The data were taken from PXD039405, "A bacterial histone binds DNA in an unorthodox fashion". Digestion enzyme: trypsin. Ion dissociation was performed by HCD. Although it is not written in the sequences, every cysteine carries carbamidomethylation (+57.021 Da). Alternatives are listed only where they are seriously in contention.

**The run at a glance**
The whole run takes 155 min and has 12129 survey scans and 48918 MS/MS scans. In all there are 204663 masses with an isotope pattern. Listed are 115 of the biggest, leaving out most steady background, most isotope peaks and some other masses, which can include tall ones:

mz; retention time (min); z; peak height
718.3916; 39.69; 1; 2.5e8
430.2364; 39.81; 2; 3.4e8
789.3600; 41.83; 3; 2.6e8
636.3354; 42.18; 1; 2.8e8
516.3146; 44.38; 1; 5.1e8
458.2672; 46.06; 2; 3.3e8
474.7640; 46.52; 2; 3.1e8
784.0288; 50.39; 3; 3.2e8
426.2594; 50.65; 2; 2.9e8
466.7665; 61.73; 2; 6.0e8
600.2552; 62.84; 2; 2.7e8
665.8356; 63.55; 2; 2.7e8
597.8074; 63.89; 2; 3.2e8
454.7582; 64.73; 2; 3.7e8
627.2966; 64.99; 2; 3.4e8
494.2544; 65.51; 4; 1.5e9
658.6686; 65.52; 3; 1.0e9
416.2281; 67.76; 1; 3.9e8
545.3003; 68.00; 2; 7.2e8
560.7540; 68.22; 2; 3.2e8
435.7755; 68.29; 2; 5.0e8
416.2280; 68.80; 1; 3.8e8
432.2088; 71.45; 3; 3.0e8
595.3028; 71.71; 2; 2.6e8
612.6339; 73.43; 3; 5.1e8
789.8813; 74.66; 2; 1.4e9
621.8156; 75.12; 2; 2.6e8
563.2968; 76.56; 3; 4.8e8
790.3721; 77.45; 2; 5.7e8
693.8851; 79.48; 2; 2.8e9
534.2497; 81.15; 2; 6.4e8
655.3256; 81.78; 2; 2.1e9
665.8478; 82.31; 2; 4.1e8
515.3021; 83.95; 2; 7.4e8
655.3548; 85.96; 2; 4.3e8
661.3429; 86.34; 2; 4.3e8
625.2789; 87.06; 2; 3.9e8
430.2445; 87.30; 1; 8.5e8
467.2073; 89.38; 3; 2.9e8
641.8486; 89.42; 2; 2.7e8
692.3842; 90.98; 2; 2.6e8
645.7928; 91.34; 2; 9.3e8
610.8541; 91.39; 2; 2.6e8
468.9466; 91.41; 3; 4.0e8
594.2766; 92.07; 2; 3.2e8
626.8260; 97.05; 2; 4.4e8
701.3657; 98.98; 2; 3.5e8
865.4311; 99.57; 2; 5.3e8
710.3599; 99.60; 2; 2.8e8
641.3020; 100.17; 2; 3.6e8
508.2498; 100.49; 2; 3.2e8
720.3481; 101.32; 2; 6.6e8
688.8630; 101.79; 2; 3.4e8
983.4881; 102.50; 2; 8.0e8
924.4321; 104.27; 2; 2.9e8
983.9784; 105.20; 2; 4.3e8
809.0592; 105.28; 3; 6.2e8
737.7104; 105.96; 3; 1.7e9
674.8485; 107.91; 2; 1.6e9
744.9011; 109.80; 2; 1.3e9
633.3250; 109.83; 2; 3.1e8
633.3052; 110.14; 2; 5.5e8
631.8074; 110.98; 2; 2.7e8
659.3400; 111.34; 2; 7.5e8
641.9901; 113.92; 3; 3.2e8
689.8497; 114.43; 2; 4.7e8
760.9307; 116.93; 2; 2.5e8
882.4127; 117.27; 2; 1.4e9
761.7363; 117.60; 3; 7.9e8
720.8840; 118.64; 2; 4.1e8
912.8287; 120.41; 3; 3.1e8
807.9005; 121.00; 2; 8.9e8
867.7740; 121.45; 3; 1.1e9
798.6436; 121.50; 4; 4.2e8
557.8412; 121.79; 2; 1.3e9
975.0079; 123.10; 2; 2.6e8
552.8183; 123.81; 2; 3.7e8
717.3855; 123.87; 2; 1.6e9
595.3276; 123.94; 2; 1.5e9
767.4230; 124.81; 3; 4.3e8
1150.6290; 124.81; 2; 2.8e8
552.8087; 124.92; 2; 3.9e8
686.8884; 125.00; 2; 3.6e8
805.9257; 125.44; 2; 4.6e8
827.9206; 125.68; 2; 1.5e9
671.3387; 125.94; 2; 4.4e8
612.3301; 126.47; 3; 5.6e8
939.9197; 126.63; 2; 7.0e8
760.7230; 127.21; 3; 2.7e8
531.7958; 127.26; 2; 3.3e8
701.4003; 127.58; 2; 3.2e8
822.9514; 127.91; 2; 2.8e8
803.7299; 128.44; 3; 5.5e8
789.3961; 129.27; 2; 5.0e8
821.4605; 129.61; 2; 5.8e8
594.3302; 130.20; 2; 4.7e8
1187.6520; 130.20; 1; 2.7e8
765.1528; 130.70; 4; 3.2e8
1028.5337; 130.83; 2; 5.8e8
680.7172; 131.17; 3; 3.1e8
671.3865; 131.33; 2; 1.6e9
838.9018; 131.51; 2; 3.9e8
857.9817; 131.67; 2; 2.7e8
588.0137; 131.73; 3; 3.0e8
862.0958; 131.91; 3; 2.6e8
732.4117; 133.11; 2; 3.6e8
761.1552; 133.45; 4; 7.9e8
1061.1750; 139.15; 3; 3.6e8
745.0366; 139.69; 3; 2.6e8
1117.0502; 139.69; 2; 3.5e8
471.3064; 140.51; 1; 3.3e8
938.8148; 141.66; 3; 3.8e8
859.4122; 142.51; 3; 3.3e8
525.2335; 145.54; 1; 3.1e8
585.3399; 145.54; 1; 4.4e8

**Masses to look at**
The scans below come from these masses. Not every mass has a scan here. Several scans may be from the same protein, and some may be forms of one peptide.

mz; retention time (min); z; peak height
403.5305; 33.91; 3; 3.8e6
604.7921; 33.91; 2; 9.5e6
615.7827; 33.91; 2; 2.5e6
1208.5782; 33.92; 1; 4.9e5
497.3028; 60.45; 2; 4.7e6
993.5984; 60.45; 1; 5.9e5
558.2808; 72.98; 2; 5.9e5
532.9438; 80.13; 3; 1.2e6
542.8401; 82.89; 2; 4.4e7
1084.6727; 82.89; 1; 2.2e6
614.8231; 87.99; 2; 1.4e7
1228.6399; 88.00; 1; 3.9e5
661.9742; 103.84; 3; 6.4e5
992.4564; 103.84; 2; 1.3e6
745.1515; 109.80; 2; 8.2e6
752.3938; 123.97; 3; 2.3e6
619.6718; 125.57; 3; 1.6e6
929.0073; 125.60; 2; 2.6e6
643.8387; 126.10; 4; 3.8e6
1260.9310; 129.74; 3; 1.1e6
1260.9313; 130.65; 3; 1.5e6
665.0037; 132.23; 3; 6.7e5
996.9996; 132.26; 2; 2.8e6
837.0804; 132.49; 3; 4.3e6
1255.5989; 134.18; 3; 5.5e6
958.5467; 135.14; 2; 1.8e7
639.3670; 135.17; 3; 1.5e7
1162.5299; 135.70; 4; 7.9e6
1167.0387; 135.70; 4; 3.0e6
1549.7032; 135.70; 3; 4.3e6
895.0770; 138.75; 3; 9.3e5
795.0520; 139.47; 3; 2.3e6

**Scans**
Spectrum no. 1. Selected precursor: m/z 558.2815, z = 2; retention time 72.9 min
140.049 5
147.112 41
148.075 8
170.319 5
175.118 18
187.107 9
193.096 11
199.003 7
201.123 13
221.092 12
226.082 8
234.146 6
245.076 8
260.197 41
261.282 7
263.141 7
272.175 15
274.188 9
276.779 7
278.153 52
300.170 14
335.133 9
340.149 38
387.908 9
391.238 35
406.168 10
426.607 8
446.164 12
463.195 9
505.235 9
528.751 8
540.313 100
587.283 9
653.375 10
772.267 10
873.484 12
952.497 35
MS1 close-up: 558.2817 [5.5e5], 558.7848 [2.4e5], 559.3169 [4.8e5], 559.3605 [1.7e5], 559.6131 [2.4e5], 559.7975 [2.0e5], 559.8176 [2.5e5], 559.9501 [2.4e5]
Proposed sequence: YGNQYVIMK - 99%
Matched peaks:
mz,ion
278.153,y2
147.112,y1
952.497,y8
391.238,y3
446.164,b4-NH3
221.092,b2
193.096,a2
653.375,y5
335.133,b3
463.195,b4

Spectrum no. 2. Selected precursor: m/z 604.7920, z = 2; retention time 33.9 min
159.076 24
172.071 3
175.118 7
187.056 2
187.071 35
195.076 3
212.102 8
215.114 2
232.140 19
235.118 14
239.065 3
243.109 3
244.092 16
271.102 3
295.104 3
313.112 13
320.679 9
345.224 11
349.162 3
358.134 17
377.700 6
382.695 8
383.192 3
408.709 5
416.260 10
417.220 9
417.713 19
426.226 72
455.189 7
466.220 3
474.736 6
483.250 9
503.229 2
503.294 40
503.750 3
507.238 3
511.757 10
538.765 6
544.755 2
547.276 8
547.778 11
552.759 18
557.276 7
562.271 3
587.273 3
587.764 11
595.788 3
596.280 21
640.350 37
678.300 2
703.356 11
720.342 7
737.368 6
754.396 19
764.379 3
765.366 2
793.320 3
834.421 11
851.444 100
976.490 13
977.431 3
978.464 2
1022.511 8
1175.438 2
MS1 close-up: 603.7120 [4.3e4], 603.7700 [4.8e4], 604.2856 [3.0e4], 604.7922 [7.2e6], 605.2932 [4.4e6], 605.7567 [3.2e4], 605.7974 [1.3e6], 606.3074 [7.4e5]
Proposed sequence: DAGNPNHSAIGR - 99%
Matched peaks:
mz,ion
851.444,y8
426.226,y8²⁺
503.294,y5
640.350,y6
187.071,b2
159.076,a2
596.280,prec-NH3²⁺
754.396,y7
232.140,y2
417.713,y8-NH3²⁺
358.134,b4
244.092,b3
834.421,y8-NH3
547.778,y11²⁺ isotope
345.224,y3
416.260,y4
511.757,y10²⁺
320.679,y6²⁺
483.250,y9²⁺
417.220,y8-H2O²⁺
547.276,y11²⁺
212.102,internal NP
1022.511,y10
455.189,b5
175.118,y1
538.765,y11-NH3²⁺
377.700,y7²⁺
737.368,y7-NH3
474.736,y9-NH3²⁺
595.788,prec-H2O²⁺
349.162,internal PNH
977.431,b10
793.320,b8
243.109,internal AGN
172.071,internal GN
215.114,y2-NH3

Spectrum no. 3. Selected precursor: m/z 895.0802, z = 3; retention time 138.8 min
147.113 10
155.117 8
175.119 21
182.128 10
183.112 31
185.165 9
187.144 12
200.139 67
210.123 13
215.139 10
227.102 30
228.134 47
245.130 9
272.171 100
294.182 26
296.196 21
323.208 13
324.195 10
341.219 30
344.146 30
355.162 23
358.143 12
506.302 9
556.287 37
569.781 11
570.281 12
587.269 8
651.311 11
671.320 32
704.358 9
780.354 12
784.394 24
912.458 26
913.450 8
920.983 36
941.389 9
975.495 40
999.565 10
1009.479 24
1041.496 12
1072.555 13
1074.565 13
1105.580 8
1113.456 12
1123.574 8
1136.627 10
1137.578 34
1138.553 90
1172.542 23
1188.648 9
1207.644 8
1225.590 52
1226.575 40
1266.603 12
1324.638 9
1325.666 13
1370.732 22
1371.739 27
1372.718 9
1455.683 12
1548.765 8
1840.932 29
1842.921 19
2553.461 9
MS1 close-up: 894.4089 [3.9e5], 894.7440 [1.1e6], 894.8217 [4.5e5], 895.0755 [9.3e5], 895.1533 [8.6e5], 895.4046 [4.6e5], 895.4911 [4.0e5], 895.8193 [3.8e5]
Proposed sequence: DDLYEGYQEIMVSPEQIDAFYR via the M+2 peak - 99%
Matched peaks:
mz,ion
1138.553,y9
1225.590,y10
556.287,y4
671.320,y5
344.146,b3
912.458,y7
784.394,y6
355.162,internal PEQ
175.119,y1
1041.496,y8
1455.683,y12
570.281,y9²⁺ isotope
1113.456,b9
569.781,y9²⁺
1324.638,y11
913.450,y15²⁺

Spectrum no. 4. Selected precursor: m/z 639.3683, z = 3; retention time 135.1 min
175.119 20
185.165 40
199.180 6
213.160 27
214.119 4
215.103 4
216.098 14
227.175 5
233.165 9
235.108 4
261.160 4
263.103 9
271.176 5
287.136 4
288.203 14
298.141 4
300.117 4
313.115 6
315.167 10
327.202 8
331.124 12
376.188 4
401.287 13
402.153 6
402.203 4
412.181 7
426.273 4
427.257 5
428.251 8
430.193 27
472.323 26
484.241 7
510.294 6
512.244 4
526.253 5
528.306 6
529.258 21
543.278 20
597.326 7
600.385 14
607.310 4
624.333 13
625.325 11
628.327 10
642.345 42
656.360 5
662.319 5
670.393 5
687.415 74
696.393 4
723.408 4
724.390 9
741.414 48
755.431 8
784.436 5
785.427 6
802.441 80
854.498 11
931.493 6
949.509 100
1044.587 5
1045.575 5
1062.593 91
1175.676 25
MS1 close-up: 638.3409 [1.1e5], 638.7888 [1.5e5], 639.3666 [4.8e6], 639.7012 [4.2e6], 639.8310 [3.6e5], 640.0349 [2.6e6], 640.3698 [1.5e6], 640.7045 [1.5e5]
Proposed sequence: IVVDTNVILFDSQAILR - 99%
Matched peaks:
mz,ion
949.509,y8
1062.593,y9
802.441,y7
687.415,y6
741.414,b7
642.345,b6
185.165,a2
213.160,b2
430.193,internal VDTN
472.323,y4
1175.676,y10
175.119,y1
288.203,y2
216.098,internal TN
600.385,y5
401.287,y3
624.333,b6-H2O
331.124,internal DTN
625.325,b6-NH3
854.498,b8
315.167,internal TNV
233.165,internal LF-CO
724.390,b7-NH3
263.103,internal FD
428.251,internal TNVI
327.202,internal NVI
931.493,y8-H2O
313.115,internal DTN-H2O
199.180,internal IL-CO
528.306,b5
510.294,b5-H2O
271.176,y2-NH3
670.393,y6-NH3
427.257,b4
784.436,y7-H2O
227.175,internal IL
1045.575,y9-NH3
1044.587,y9-H2O
287.136,internal SQA
723.408,b7-H2O
376.188,internal LFD
261.160,internal LF
214.119,internal NV
235.108,internal FD-CO
426.273,internal QAIL
215.103,internal VD

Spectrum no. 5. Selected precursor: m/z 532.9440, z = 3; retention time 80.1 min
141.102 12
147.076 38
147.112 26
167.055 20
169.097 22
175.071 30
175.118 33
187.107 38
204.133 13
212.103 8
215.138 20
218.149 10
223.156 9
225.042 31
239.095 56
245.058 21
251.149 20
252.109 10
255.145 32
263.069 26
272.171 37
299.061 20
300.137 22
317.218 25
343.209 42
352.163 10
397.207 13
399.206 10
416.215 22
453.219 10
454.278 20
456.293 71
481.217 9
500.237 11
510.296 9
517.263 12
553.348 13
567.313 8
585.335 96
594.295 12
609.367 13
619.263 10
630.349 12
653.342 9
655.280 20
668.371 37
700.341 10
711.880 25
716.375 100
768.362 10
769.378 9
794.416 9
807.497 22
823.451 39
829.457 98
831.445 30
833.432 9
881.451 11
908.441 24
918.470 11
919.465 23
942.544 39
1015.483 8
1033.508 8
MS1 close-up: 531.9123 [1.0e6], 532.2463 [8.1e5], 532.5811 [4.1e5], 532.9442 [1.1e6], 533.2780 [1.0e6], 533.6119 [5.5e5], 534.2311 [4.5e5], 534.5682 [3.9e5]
Proposed sequence: SSTQNHILMEIAPR - 99%
Matched peaks:
mz,ion
716.375,y6
829.457,y7
585.335,y5
456.293,y4
343.209,y3
942.544,y8
147.076,a2
272.171,y2
175.118,y1
255.145,y2-NH3
175.071,b2
711.880,y12²⁺
169.097,internal AP
655.280,b6
251.149,internal HI
141.102,internal AP-CO
881.451,b8
252.109,internal NH
768.362,b7
481.217,internal TQNH
223.156,internal HI-CO

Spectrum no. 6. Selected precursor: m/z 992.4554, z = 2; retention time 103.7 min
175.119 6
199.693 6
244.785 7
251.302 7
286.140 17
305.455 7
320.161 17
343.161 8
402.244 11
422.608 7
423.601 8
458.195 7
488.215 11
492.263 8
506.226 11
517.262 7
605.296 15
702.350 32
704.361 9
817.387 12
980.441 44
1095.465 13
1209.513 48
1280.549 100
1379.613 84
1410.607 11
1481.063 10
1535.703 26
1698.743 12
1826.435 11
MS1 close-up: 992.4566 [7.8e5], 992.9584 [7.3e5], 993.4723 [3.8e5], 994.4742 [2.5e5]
Proposed sequence: ADVYGVVANDYDANDINR - 99%
Matched peaks:
mz,ion
1280.549,y11
1379.613,y12
1209.513,y10
980.441,y8
702.350,y6
1535.703,y14
320.161,internal VYG
286.140,b3
605.296,b6
1095.465,y9
817.387,y7
1698.743,y15
506.226,b5
402.244,y3
488.215,b5-H2O
704.361,b7
343.161,internal NDI
175.119,y1

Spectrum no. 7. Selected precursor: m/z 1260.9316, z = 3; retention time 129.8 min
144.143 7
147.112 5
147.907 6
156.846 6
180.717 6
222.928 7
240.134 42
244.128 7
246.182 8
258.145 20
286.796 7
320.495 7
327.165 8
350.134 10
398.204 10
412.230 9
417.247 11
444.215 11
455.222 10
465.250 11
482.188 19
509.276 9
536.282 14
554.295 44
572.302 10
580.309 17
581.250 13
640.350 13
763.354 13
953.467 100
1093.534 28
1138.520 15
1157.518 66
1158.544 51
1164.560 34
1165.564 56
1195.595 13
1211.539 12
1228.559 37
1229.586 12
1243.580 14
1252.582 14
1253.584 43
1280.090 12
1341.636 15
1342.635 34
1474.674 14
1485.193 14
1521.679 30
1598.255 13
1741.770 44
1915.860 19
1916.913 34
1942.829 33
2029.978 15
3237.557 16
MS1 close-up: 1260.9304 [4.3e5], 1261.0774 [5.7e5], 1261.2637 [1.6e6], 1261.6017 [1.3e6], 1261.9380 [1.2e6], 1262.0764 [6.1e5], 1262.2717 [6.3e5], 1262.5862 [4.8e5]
Proposed sequence: GSLASGVQIDNSETMVYINTDLMLAGM(ox)PSELDHQK - 90%
Matched peaks:
mz,ion
953.467,y8
1157.518,y10
554.295,b7-H2O
1253.584,y22-NH3²⁺
240.134,b3-H2O
1228.559,y11
1164.560,y11-CH4SO
258.145,b3
1341.636,y12
1211.539,y11-NH3
572.302,b7
455.222,b6-H2O
398.204,b5-H2O
412.230,y3
244.128,internal SGV
147.112,y1

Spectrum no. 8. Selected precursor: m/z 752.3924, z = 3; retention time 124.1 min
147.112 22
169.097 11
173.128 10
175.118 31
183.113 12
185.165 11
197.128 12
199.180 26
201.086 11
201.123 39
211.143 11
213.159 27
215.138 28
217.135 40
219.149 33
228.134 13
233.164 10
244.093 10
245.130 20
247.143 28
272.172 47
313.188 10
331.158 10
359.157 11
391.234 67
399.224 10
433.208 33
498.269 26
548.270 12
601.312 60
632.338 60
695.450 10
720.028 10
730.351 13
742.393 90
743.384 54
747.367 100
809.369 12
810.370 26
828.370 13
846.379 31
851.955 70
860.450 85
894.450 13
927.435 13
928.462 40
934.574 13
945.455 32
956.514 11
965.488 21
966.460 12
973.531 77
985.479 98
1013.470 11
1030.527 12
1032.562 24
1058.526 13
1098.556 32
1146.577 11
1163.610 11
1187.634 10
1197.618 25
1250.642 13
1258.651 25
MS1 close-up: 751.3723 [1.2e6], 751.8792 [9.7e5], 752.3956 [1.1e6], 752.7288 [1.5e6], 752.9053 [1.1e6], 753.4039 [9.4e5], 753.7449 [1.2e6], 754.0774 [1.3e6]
Proposed sequence: VTATEDTQVIVLGGEPFPEPR - 99%
Matched peaks:
mz,ion
985.479,y9
742.393,y6
272.172,y2
928.462,y8
201.123,b2
945.455,b9
1098.556,y10
846.379,b8
175.118,y1
498.269,y4
1197.618,y11
1058.526,b10
828.370,b8-H2O
927.435,b9-H2O
228.134,internal LGG
183.113,b2-H2O
244.093,internal GGE
173.128,a2

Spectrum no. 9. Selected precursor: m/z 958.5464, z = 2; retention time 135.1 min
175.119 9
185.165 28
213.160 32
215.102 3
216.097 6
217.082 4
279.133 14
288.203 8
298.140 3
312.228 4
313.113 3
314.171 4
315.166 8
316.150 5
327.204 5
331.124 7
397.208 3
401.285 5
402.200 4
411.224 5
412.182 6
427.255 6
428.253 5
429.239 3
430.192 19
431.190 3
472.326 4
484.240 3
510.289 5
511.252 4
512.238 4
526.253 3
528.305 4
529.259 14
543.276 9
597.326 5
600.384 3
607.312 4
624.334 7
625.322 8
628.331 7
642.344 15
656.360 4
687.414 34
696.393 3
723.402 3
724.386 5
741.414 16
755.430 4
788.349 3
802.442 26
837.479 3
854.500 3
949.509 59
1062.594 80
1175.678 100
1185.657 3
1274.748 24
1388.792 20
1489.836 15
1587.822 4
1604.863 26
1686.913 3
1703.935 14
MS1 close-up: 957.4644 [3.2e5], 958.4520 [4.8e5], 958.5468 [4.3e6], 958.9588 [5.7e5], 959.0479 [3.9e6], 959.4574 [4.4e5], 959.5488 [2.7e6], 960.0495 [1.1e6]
Same neutral mass as scan 4, in a different charge state and at about the same time. Recurring here: that scan's y3, y4, y5, y6, y7, y8, y9 and y10.
Proposed sequence: IVVDTNVILFDSQAILR - 99%
Matched peaks:
mz,ion
1175.678,y10
1062.594,y9
949.509,y8
687.414,y6
213.160,b2
185.165,a2
802.442,y7
1604.863,y14
1274.748,y11
1388.792,y12
430.192,internal VDTN
741.414,b7
642.344,b6
1489.836,y13
1703.935,y15
175.119,y1
625.322,b6-NH3
315.166,internal TNV
288.203,y2
331.124,internal DTN
624.334,b6-H2O
216.097,internal TN
427.255,b4
316.150,internal VDT
327.204,internal NVI
401.285,y3
724.386,b7-NH3
510.289,b5-H2O
428.253,internal TNVI
472.326,y4
528.305,b5
312.228,b3
314.171,internal VVD
217.082,internal DT
854.500,b8
600.384,y5
298.140,internal VDT-H2O
313.113,internal DTN-H2O
723.402,b7-H2O
1686.913,y15-NH3
215.102,internal VD
837.479,b8-NH3

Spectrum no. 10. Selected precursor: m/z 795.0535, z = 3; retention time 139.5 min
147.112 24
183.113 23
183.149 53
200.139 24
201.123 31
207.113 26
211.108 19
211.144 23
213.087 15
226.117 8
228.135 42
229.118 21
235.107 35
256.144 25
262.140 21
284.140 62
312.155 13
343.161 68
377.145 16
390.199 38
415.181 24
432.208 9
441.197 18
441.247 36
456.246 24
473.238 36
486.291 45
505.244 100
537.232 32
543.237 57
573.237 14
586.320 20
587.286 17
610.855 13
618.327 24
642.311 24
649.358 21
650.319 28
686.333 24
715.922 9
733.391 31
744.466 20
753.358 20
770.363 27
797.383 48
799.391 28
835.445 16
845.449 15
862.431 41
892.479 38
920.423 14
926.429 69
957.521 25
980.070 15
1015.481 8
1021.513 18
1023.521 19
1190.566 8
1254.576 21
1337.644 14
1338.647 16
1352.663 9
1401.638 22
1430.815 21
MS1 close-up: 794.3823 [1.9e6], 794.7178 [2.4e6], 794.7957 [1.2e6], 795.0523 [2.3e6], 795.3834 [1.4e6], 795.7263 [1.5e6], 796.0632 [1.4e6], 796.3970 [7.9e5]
Proposed sequence: LNPWMQPIFDNVEFLM(ox)GADK via the M+2 peak - 99%
Matched peaks:
mz,ion
926.429,y8
343.161,internal NVE
543.237,internal PWMQ
797.383,y7
228.135,b2
862.431,y8-CH4SO
390.199,y4
473.238,y5-CH4SO
537.232,y5
733.391,y7-CH4SO
650.319,y6
770.363,b6
200.139,a2
642.311,b5
147.112,y1
415.181,internal PWM
1401.638,y12
262.140,y2
1254.576,y11
586.320,y6-CH4SO
211.108,b2-NH3
587.286,internal PIFDN
1338.647,b11-H2O
377.145,internal FDN
1337.644,y12-CH4SO
1190.566,y11-CH4SO

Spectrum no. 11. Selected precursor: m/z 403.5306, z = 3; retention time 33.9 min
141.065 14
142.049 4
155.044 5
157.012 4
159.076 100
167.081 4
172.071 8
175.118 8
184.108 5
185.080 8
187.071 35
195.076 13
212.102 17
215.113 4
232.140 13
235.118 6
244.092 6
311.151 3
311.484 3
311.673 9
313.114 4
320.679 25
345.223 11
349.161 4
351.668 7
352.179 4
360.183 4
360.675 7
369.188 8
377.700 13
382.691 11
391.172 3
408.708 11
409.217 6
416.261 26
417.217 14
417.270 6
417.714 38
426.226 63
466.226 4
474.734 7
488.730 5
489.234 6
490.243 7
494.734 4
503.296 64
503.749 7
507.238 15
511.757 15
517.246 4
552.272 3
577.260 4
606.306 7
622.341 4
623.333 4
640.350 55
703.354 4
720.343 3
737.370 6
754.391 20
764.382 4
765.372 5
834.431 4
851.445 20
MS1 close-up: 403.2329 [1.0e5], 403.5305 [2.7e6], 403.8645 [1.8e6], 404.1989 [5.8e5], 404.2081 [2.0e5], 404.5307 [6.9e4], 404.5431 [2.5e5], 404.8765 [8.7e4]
The same neutral mass as scan 2, at another charge and at about the same time. Recurring here: that scan's y5, y6, y6²⁺, y7, y7²⁺, y8, y8²⁺ and y10²⁺.
Proposed sequence: DAGNPNHSAIGR - 99%
Matched peaks:
mz,ion
159.076,a2
503.296,y5
426.226,y8²⁺
640.350,y6
417.714,y8-NH3²⁺
187.071,b2
416.261,y4
320.679,y6²⁺
754.391,y7
851.445,y8
212.102,internal NP
511.757,y10²⁺
417.217,y8-H2O²⁺
232.140,y2
377.700,y7²⁺
345.223,y3
311.673,y6-H2O²⁺
175.118,y1
172.071,internal GN
369.188,y7-NH3²⁺
474.734,y9-NH3²⁺
737.370,y7-NH3
409.217,internal HSAI
244.092,b3
184.108,internal NP-CO
622.341,y6-H2O
349.161,internal PNH
215.113,y2-NH3

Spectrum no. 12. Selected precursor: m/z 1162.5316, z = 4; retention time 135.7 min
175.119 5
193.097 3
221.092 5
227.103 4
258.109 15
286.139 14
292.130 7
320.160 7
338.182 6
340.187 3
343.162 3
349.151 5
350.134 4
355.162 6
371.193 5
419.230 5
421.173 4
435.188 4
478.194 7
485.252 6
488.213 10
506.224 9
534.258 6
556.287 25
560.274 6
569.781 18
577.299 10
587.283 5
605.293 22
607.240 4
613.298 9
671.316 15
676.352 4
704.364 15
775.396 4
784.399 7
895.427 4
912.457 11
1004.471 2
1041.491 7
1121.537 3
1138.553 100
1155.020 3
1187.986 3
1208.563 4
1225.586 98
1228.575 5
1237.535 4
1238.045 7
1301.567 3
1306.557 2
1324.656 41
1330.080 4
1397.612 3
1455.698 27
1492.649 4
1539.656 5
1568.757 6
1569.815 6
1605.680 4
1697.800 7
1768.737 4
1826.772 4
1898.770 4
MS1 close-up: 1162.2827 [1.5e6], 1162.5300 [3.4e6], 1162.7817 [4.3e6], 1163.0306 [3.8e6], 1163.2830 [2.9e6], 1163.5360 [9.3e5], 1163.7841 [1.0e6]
Proposed sequence: ADVYGVVANDYDANDINRDDLYEGYQEIMVSPEQIDAFYR via the M+1 peak - 95%
Matched peaks:
mz,ion
1138.553,y9
1225.586,y10
1324.656,y11
1455.698,y12
556.287,y4
605.293,b6
569.781,y9²⁺
258.109,internal QE
671.316,y5
704.364,b7
286.139,b3
912.457,y7
577.299,a6
488.213,b5-H2O
613.298,y10²⁺
506.224,b5
784.399,y6
320.160,internal VYG
292.130,internal YQ
1697.800,y14
478.194,internal EGYQ
1041.491,y8
355.162,internal PEQ
485.252,y3
338.182,y2
534.258,internal YQEI
419.230,internal VYGV
175.119,y1
587.283,b6-H2O
371.193,internal QEI
1539.656,b27²⁺
349.151,internal GYQ
221.092,internal YG
775.396,b8
350.134,internal YDA
1208.563,y10-NH3
435.188,internal DVYG
895.427,y7-NH3
421.173,internal YQE
227.103,internal PE
193.097,internal YG-CO
343.162,internal NDI
1155.020,b21²⁺
1121.537,y9-NH3
1004.471,b10

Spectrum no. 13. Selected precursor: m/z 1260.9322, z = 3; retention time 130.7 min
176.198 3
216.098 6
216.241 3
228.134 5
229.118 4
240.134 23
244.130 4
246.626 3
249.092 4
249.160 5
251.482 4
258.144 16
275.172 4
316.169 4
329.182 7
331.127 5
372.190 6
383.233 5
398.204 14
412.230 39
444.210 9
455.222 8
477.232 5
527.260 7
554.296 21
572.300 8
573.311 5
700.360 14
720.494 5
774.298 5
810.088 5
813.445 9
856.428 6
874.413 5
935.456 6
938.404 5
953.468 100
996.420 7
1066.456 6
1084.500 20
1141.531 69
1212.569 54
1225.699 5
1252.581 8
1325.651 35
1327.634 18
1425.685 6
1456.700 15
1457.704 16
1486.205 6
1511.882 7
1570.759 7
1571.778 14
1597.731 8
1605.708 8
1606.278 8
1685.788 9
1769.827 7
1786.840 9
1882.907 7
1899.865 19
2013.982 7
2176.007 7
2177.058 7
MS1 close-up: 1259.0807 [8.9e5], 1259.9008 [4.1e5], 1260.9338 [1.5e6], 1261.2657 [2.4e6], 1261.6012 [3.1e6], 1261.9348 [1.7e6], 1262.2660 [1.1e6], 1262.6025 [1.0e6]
Same precursor as scan 7. A modification may sit on another residue here, which would move the fragments between the two sites. Recurring here: that scan's b3, b7, y3 and y8.
Proposed sequence: GSLASGVQIDNSETM(ox)VYINTDLMLAGMPSELDHQK - 99%
Matched peaks:
mz,ion
953.468,y8
1141.531,y10
1212.569,y11
412.230,y3
1325.651,y12
240.134,b3-H2O
554.296,b7-H2O
1084.500,y9
1899.865,y17
258.144,b3
1457.704,y13 isotope
1456.700,y13
700.360,b8
398.204,b5-H2O
444.210,internal INTD
813.445,b9
572.300,b7
455.222,b6-H2O
2176.007,y19
329.182,b4
527.260,y4
856.428,y7
216.098,internal NT
935.456,y8-H2O
372.190,internal SGVQ
477.232,y8²⁺
331.127,internal NSE
228.134,internal VQ
244.130,internal SGV
275.172,y2
316.169,internal MLA
229.118,internal ID
249.092,internal TM(ox)

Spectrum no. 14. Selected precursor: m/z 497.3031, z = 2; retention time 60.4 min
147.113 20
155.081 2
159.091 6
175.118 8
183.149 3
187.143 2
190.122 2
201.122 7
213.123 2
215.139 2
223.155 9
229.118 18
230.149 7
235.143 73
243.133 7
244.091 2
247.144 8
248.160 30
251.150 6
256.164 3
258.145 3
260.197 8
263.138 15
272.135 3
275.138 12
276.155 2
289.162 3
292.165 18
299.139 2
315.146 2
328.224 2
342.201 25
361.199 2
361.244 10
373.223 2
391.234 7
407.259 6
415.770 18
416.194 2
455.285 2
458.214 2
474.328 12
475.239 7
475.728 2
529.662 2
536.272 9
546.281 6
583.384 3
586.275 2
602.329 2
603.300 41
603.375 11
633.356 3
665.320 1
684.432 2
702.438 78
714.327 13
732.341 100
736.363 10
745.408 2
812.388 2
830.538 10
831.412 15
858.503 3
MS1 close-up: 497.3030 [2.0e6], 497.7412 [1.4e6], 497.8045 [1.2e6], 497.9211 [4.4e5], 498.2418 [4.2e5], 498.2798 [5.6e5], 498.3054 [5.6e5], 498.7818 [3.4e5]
Proposed sequence: YKVELITK - 99%
Matched peaks:
mz,ion
702.438,y6
248.160,y2
342.201,internal VEL
147.113,y1
415.770,y7²⁺
292.165,b2
474.328,y4
275.138,b2-NH3
603.375,y5
830.538,y7
361.244,y3
230.149,y2-H2O
391.234,b3
407.259,y7-NH3²⁺
633.356,b5
684.432,y6-H2O
373.223,b3-H2O
328.224,internal LIT
455.285,internal VELI

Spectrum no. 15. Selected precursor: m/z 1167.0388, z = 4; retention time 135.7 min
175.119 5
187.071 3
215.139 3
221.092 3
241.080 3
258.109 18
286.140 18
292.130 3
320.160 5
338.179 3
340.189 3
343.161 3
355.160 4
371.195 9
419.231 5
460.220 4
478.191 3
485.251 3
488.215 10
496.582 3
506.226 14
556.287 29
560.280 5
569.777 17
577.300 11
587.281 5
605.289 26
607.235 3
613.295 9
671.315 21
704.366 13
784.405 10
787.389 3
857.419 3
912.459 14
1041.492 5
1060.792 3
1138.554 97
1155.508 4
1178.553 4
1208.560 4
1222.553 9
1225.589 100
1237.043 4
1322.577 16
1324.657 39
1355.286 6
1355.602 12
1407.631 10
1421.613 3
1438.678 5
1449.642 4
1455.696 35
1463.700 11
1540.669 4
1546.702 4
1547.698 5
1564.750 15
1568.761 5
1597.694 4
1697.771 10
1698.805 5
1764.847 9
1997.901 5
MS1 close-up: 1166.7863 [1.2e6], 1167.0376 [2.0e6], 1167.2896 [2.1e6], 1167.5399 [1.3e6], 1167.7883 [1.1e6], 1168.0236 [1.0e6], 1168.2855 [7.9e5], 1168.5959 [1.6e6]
Proposed sequence: ADVYGVVAN(deam)DYDANDINRDDLYEGYQEIM(ox)VSPEQIDAFYR via the M+2 peak - 20% or ADVYGVVANDYDAN(deam)DINRDDLYEGYQEIM(ox)VSPEQIDAFYR via the M+2 peak - 20% or ADVYGVVANDYDANDINRDDLYEGYQEIM(ox)VSPEQIDAFYR via the M+3 peak - 20% or ADVYGVVANDYDANDIN(deam)RDDLYEGYQEIM(ox)VSPEQIDAFYR via the M+2 peak - 20%
Matched peaks, assuming the first:
mz,ion
1225.589,y10
1138.554,y9
1324.657,y11
556.287,y4
605.289,b6
671.315,y5
286.140,b3
258.109,internal QE
569.777,y9²⁺
912.459,y7
506.226,b5
704.366,b7
577.300,a6
784.405,y6
488.215,b5-H2O
371.195,internal QEI
613.295,y10²⁺
587.281,b6-H2O
419.231,internal VYGV
1041.492,y8
175.119,y1
320.160,internal VYG
1155.508,b21²⁺
1208.560,y10-NH3
355.160,internal PEQ
1237.043,b22²⁺
187.071,b2
485.251,y3
292.130,internal YQ
857.419,y14²⁺
343.161,internal NDI
478.191,internal EGYQ
221.092,internal YG
338.179,y2

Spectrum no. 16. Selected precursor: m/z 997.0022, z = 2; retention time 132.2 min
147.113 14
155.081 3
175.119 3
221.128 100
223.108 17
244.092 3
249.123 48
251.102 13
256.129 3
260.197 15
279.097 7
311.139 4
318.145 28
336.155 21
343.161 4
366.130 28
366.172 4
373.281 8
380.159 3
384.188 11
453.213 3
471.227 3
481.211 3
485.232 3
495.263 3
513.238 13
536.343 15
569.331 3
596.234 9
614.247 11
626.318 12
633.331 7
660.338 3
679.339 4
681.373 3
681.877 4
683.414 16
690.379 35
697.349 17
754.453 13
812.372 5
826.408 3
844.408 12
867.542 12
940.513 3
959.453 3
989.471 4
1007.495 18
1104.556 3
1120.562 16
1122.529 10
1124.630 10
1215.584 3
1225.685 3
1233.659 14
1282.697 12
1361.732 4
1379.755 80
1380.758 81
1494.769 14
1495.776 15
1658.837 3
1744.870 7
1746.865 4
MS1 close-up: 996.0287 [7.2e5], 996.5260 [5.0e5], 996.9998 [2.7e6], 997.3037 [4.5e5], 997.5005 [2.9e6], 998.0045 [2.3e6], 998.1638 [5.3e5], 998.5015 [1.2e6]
Proposed sequence: TFSYDPGTQELAFYIIK - 99%
Matched peaks:
mz,ion
221.128,a2
1380.758,y12 isotope
1379.755,y12
249.123,b2
690.379,y12²⁺
366.130,internal SYD
318.145,b3-H2O
336.155,b3
223.108,internal SY-CO
683.414,y5
260.197,y2
536.343,y4
1495.776,y13 isotope
1494.769,y13
147.113,y1
754.453,y6
251.102,internal SY
867.542,y7
1282.697,y11
626.318,internal PGTQEL
384.188,internal PGTQ
614.247,b5
1124.630,y9
596.234,b5-H2O
373.281,y3
633.331,y11-NH3²⁺
279.097,internal YD
1744.870,y15
681.877,y12-NH3²⁺
311.139,internal FY
1361.732,y12-H2O
495.263,internal LAFY
256.129,internal PGT
681.373,y12-H2O²⁺
481.211,b4-H2O
1225.685,y10
155.081,internal PG

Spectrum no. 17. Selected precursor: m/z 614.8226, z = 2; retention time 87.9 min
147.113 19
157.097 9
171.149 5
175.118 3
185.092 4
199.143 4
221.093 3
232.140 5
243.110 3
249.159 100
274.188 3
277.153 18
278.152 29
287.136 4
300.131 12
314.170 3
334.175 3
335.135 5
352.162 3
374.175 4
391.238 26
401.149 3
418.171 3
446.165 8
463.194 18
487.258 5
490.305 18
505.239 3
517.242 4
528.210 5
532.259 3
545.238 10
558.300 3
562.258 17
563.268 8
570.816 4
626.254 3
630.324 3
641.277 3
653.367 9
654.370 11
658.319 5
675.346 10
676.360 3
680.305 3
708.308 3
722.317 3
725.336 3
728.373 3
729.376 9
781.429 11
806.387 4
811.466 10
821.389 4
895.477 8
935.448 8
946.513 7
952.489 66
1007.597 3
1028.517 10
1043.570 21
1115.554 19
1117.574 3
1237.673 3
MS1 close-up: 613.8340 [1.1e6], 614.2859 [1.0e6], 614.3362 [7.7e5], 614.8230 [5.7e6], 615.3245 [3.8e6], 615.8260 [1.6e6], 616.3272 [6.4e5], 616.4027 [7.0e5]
Relative to scan 1, this peptide measures about 113.08 Da heavier. Shared peaks include scan 1's y1, y2, y3, y5 and y8. Shifted by that mass: scan 1's b2 to 334.175 (b3 here).
Proposed sequence: LYGNQYVIMK - 99%
Matched peaks:
mz,ion
249.159,a2
952.489,y8
278.152,y2
391.238,y3
1115.554,y9
147.113,y1
277.153,b2
463.194,internal YGNQ
490.305,y4
300.131,internal GNQ
781.429,y6
653.367,y5
895.477,y7
335.135,internal YGN
722.317,b6-NH3
505.239,internal NQYV
334.175,b3
221.093,internal YG
243.110,internal NQ

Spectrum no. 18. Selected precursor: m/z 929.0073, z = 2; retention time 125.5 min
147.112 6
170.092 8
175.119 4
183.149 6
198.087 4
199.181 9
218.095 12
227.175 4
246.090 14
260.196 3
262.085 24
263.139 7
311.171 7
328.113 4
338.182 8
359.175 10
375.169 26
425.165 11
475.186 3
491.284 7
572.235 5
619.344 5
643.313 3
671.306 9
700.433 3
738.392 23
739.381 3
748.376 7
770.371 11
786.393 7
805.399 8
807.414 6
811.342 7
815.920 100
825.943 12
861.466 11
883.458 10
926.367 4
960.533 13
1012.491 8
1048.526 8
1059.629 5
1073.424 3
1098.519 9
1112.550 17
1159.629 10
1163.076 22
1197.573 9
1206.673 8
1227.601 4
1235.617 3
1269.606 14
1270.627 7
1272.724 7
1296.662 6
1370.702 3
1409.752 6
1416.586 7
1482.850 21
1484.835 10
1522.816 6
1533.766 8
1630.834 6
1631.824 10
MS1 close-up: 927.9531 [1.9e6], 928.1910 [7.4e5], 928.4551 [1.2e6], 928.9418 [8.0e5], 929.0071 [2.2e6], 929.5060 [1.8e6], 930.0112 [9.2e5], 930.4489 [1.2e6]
Proposed sequence: IIPPDDFVVLEQGSSLK - 99%
Matched peaks:
mz,ion
815.920,y15²⁺
960.533,y9
425.165,internal PPDD
861.466,y8
1631.824,y15 isotope
671.306,internal PPDDFV
199.181,a2
1533.766,y14
1206.673,y11
491.284,y5
748.376,y7
1630.834,y15
147.112,y1
807.414,y15-NH3²⁺
619.344,y6
572.235,internal PPDDF
328.113,internal PDD
227.175,b2
260.196,y2

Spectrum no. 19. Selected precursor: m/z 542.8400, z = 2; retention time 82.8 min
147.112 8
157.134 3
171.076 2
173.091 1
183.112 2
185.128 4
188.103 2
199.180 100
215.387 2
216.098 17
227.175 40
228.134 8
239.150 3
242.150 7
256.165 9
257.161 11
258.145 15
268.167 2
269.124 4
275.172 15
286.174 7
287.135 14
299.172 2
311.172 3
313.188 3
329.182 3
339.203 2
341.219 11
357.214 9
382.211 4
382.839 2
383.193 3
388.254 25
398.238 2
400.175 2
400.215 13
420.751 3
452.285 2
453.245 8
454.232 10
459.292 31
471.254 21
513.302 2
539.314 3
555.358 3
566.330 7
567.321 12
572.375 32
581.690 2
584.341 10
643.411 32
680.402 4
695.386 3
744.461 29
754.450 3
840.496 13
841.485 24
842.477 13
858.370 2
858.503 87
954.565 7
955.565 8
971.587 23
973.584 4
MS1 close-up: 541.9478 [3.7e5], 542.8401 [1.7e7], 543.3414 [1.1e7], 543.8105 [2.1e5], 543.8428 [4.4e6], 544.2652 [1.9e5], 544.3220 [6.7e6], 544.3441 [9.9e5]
Proposed sequence: ILNTALALQK - 99%
Matched peaks:
mz,ion
199.180,a2
858.503,y8
227.175,b2
643.411,y6
572.375,y5
459.292,y4
744.461,y7
388.254,y3
971.587,y9
216.098,internal NT
275.172,y2
258.145,y2-NH3
287.135,internal NTA
400.215,internal LNTA
840.496,y8-H2O
341.219,b3
257.161,y2-H2O
256.165,internal ALA
357.214,internal TALA
147.112,y1
228.134,internal LN
955.565,y9-NH3 isotope
954.565,y9-NH3
242.150,internal LQ
286.174,internal TAL
269.124,internal NTA-H2O
185.128,internal AL
680.402,b7-NH3
420.751,y8-H2O²⁺
313.188,internal ALQ
311.172,internal LNT-H2O
157.134,internal AL-CO
329.182,internal LNT
268.167,internal TAL-H2O
513.302,b5
188.103,internal NT-CO
173.091,internal TA

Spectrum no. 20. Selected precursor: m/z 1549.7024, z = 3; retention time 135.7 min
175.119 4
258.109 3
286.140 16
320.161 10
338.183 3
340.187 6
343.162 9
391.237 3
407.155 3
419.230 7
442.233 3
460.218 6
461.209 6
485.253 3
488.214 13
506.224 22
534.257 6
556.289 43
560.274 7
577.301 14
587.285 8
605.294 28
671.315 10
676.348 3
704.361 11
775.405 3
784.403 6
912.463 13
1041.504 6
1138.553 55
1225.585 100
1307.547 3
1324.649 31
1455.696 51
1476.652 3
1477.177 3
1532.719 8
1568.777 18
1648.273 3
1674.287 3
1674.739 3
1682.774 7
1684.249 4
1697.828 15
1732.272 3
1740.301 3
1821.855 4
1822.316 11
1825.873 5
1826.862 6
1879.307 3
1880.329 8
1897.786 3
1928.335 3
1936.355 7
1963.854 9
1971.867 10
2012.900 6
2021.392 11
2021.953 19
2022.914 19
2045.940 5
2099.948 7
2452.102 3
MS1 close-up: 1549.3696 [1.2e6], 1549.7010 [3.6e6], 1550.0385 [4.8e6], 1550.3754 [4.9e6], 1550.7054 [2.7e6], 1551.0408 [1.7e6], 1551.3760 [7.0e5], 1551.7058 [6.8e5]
Proposed sequence: ADVYGVVANDYDANDINRDDLYEGYQEIMVSPEQIDAFYR via the M+1 peak - 95%
Matched peaks:
mz,ion
1225.585,y10
1138.553,y9
1455.696,y12
556.289,y4
1324.649,y11
605.294,b6
506.224,b5
1568.777,y13
286.140,b3
1697.828,y14
577.301,a6
912.463,y7
488.214,b5-H2O
2021.392,y34²⁺
704.361,b7
1971.867,y33²⁺
320.161,internal VYG
671.315,y5
343.162,internal NDI
1532.719,y25²⁺
587.285,b6-H2O
1682.774,y28²⁺
1936.355,y32²⁺
419.230,internal VYGV
1826.862,y15 isotope
784.403,y6
1041.504,y8
534.257,internal YQEI
2012.900,y34-NH3²⁺
2045.940,y17
1825.873,y15
175.119,y1
1879.307,y31²⁺
338.183,y2
485.253,y3
258.109,internal QE
1674.287,y28-NH3²⁺
775.405,b8
1740.301,y29²⁺

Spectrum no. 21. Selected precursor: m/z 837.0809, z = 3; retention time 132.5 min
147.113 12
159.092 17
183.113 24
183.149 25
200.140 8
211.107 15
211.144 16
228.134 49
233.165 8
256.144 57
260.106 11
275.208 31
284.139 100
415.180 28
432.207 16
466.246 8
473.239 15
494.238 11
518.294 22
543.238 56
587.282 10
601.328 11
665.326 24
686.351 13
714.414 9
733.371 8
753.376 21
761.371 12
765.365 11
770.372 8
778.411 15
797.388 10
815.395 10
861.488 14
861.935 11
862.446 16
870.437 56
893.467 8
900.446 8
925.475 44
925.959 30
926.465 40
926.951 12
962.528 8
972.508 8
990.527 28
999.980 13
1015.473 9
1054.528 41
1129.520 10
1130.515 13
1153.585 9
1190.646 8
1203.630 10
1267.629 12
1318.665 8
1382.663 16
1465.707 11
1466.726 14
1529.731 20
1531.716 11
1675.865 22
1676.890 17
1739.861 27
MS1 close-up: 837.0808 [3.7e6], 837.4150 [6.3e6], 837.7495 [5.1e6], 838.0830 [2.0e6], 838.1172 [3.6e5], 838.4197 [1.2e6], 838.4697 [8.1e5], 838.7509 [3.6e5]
Proposed sequence: LNPWMQPIFDNVEFLM(ox)GADKK - 99%
Matched peaks:
mz,ion
284.139,internal PW
256.144,internal PW-CO
543.238,internal PWMQ
870.437,y15²⁺
228.134,b2
925.475,y8
1054.528,y9
926.465,y16-NH3²⁺ isotope
275.208,y2
925.959,y16-NH3²⁺
415.180,internal PWM
990.527,y9-CH4SO
1739.861,y15
183.149,internal PI-CO
665.326,y6
518.294,y5
1675.865,y15-CH4SO
753.376,internal PWMQPI
1529.731,y13
159.092,W immonium
1382.663,y12
211.144,internal PI
778.411,y7
211.107,b2-NH3
473.239,internal PIFD
686.351,internal PIFDNV
999.980,y17²⁺
147.113,y1
761.371,y19³⁺
1267.629,y11
494.238,b4-NH3
601.328,y6-CH4SO
861.935,y15-NH3²⁺
260.106,internal MQ
765.365,y13²⁺
587.282,internal PIFDN
1203.630,y11-CH4SO
1153.585,y10
714.414,y7-CH4SO
770.372,b6
1318.665,y12-CH4SO
733.371,y13-CH4SO²⁺
200.140,a2

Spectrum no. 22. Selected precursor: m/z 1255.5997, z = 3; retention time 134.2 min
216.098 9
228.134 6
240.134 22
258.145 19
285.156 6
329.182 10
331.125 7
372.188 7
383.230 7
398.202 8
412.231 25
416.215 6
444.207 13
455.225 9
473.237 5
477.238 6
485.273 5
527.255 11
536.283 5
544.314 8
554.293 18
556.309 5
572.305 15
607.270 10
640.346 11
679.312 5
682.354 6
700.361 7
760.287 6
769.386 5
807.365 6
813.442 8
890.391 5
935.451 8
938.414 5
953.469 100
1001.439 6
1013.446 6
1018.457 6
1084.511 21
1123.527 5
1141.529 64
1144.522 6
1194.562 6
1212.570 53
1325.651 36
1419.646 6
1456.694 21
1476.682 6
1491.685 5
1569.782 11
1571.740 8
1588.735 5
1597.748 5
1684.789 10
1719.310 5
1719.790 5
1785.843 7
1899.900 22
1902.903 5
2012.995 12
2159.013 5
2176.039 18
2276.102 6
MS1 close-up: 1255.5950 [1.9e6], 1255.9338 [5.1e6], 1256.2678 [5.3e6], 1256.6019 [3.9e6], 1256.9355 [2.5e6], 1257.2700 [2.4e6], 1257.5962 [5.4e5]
Against scan 7, the neutral mass is about 16.00 Da lighter. Shared peaks include that scan's b3, b7, y3 and y8. Shifted by that mass: that scan's y10 to 1141.529, y11 to 1212.570, y12 to 1325.651.
Proposed sequence: GSLASGVQIDNSETMVYINTDLMLAGMPSELDHQK - 99%
Matched peaks:
mz,ion
953.469,y8
1141.529,y10
1212.570,y11
1325.651,y12
412.231,y3
1899.900,y17
240.134,b3-H2O
1084.511,y9
1456.694,y13
258.145,b3
554.293,b7-H2O
2176.039,y19
572.305,b7
444.207,internal INTD
2012.995,y18
527.255,y4
640.346,y5
1569.782,y14
1684.789,y15
329.182,b4
216.098,internal NT
455.225,b6-H2O
935.451,y8-H2O
813.442,b9
1571.740,b16-H2O
544.314,a7
398.202,b5-H2O
1785.843,y16
372.188,internal SGVQ
700.361,b8
331.125,internal NSE
1476.682,y26²⁺
285.156,internal GVQ
682.354,b8-H2O
477.238,y8²⁺
1194.562,y11-H2O
228.134,internal VQ
416.215,b5
473.237,b6
1588.735,y28-NH3²⁺
1123.527,y10-H2O
769.386,y6
2159.013,y19-NH3

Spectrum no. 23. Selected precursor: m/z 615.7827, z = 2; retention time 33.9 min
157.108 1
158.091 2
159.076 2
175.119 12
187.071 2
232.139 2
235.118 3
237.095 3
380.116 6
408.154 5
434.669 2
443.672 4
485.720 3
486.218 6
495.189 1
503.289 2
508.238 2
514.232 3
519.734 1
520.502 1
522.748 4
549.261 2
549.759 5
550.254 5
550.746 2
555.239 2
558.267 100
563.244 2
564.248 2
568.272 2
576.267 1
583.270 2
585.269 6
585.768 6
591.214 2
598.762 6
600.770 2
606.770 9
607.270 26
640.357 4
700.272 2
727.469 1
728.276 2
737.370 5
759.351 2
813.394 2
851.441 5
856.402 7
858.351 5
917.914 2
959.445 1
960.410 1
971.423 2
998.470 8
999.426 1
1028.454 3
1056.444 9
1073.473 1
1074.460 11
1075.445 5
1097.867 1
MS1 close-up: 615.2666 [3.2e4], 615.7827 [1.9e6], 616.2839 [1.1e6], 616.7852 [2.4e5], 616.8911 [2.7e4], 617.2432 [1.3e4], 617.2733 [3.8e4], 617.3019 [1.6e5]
Proposed sequence: no peptide assigned

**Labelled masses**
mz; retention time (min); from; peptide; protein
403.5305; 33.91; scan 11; DAGNPNHSAIGR; phoH
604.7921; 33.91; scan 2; DAGNPNHSAIGR; phoH
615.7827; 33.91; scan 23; unknown; -
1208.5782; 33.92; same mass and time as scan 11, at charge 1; DAGNPNHSAIGR; phoH
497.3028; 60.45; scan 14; YKVELITK; phoH
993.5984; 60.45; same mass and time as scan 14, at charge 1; YKVELITK; phoH
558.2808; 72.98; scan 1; YGNQYVIMK; phoH
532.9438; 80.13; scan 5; SSTQNHILMEIAPR; Putative pirin-related protein (Q6MNL6)
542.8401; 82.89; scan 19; ILNTALALQK; phoH
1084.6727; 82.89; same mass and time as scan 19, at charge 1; ILNTALALQK; phoH
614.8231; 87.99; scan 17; LYGNQYVIMK; phoH
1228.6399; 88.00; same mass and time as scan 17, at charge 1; LYGNQYVIMK; phoH
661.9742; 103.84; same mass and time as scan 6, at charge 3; ADVYGVVANDYDANDINR; phoH
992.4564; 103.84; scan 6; ADVYGVVANDYDANDINR; phoH
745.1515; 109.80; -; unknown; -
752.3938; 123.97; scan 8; VTATEDTQVIVLGGEPFPEPR; Putative pirin-related protein (Q6MNL6)
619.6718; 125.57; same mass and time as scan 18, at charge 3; IIPPDDFVVLEQGSSLK; Putative pirin-related protein (Q6MNL6)
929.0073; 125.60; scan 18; IIPPDDFVVLEQGSSLK; Putative pirin-related protein (Q6MNL6)
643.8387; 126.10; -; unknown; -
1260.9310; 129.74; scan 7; GSLASGVQIDNSETMVYINTDLMLAGM(ox)PSELDHQK; phoH
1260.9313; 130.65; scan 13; GSLASGVQIDNSETM(ox)VYINTDLMLAGMPSELDHQK; phoH
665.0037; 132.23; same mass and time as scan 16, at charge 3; TFSYDPGTQELAFYIIK; Putative pirin-related protein (Q6MNL6)
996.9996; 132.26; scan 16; TFSYDPGTQELAFYIIK; Putative pirin-related protein (Q6MNL6)
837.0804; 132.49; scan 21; LNPWMQPIFDNVEFLM(ox)GADKK; phoH
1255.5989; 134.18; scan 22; GSLASGVQIDNSETMVYINTDLMLAGMPSELDHQK; phoH
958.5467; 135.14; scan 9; IVVDTNVILFDSQAILR; phoH
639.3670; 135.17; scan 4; IVVDTNVILFDSQAILR; phoH
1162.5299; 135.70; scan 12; ADVYGVVANDYDANDINRDDLYEGYQEIMVSPEQIDAFYR via the M+1 peak; phoH
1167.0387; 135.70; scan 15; ADVYGVVAN(deam)DYDANDINRDDLYEGYQEIM(ox)VSPEQIDAFYR via the M+2 peak (uncertain); phoH
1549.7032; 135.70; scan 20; ADVYGVVANDYDANDINRDDLYEGYQEIMVSPEQIDAFYR via the M+1 peak; phoH
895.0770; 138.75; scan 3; DDLYEGYQEIMVSPEQIDAFYR via the M+2 peak; phoH
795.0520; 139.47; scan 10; LNPWMQPIFDNVEFLM(ox)GADK via the M+2 peak; phoH

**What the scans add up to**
- Scans 1, 2, 3, 4, 6, 7, 9, 10, 11, 12, 13, 14, 15, 17, 19, 20, 21 and 22: 12 peptides of PhoH-like ATPase (phoH, Q6MPT0). These scans cover residues 18-34, 78-112, 117-126, 131-138, 146-185, 195-216 and 314-334 of its 447 residues.
- Scans 5, 8, 16 and 18: 4 peptides of Putative pirin-related protein (Bd1232, Q6MNL6). These scans cover residues 2-15, 190-206 and 215-252 of its 298 residues.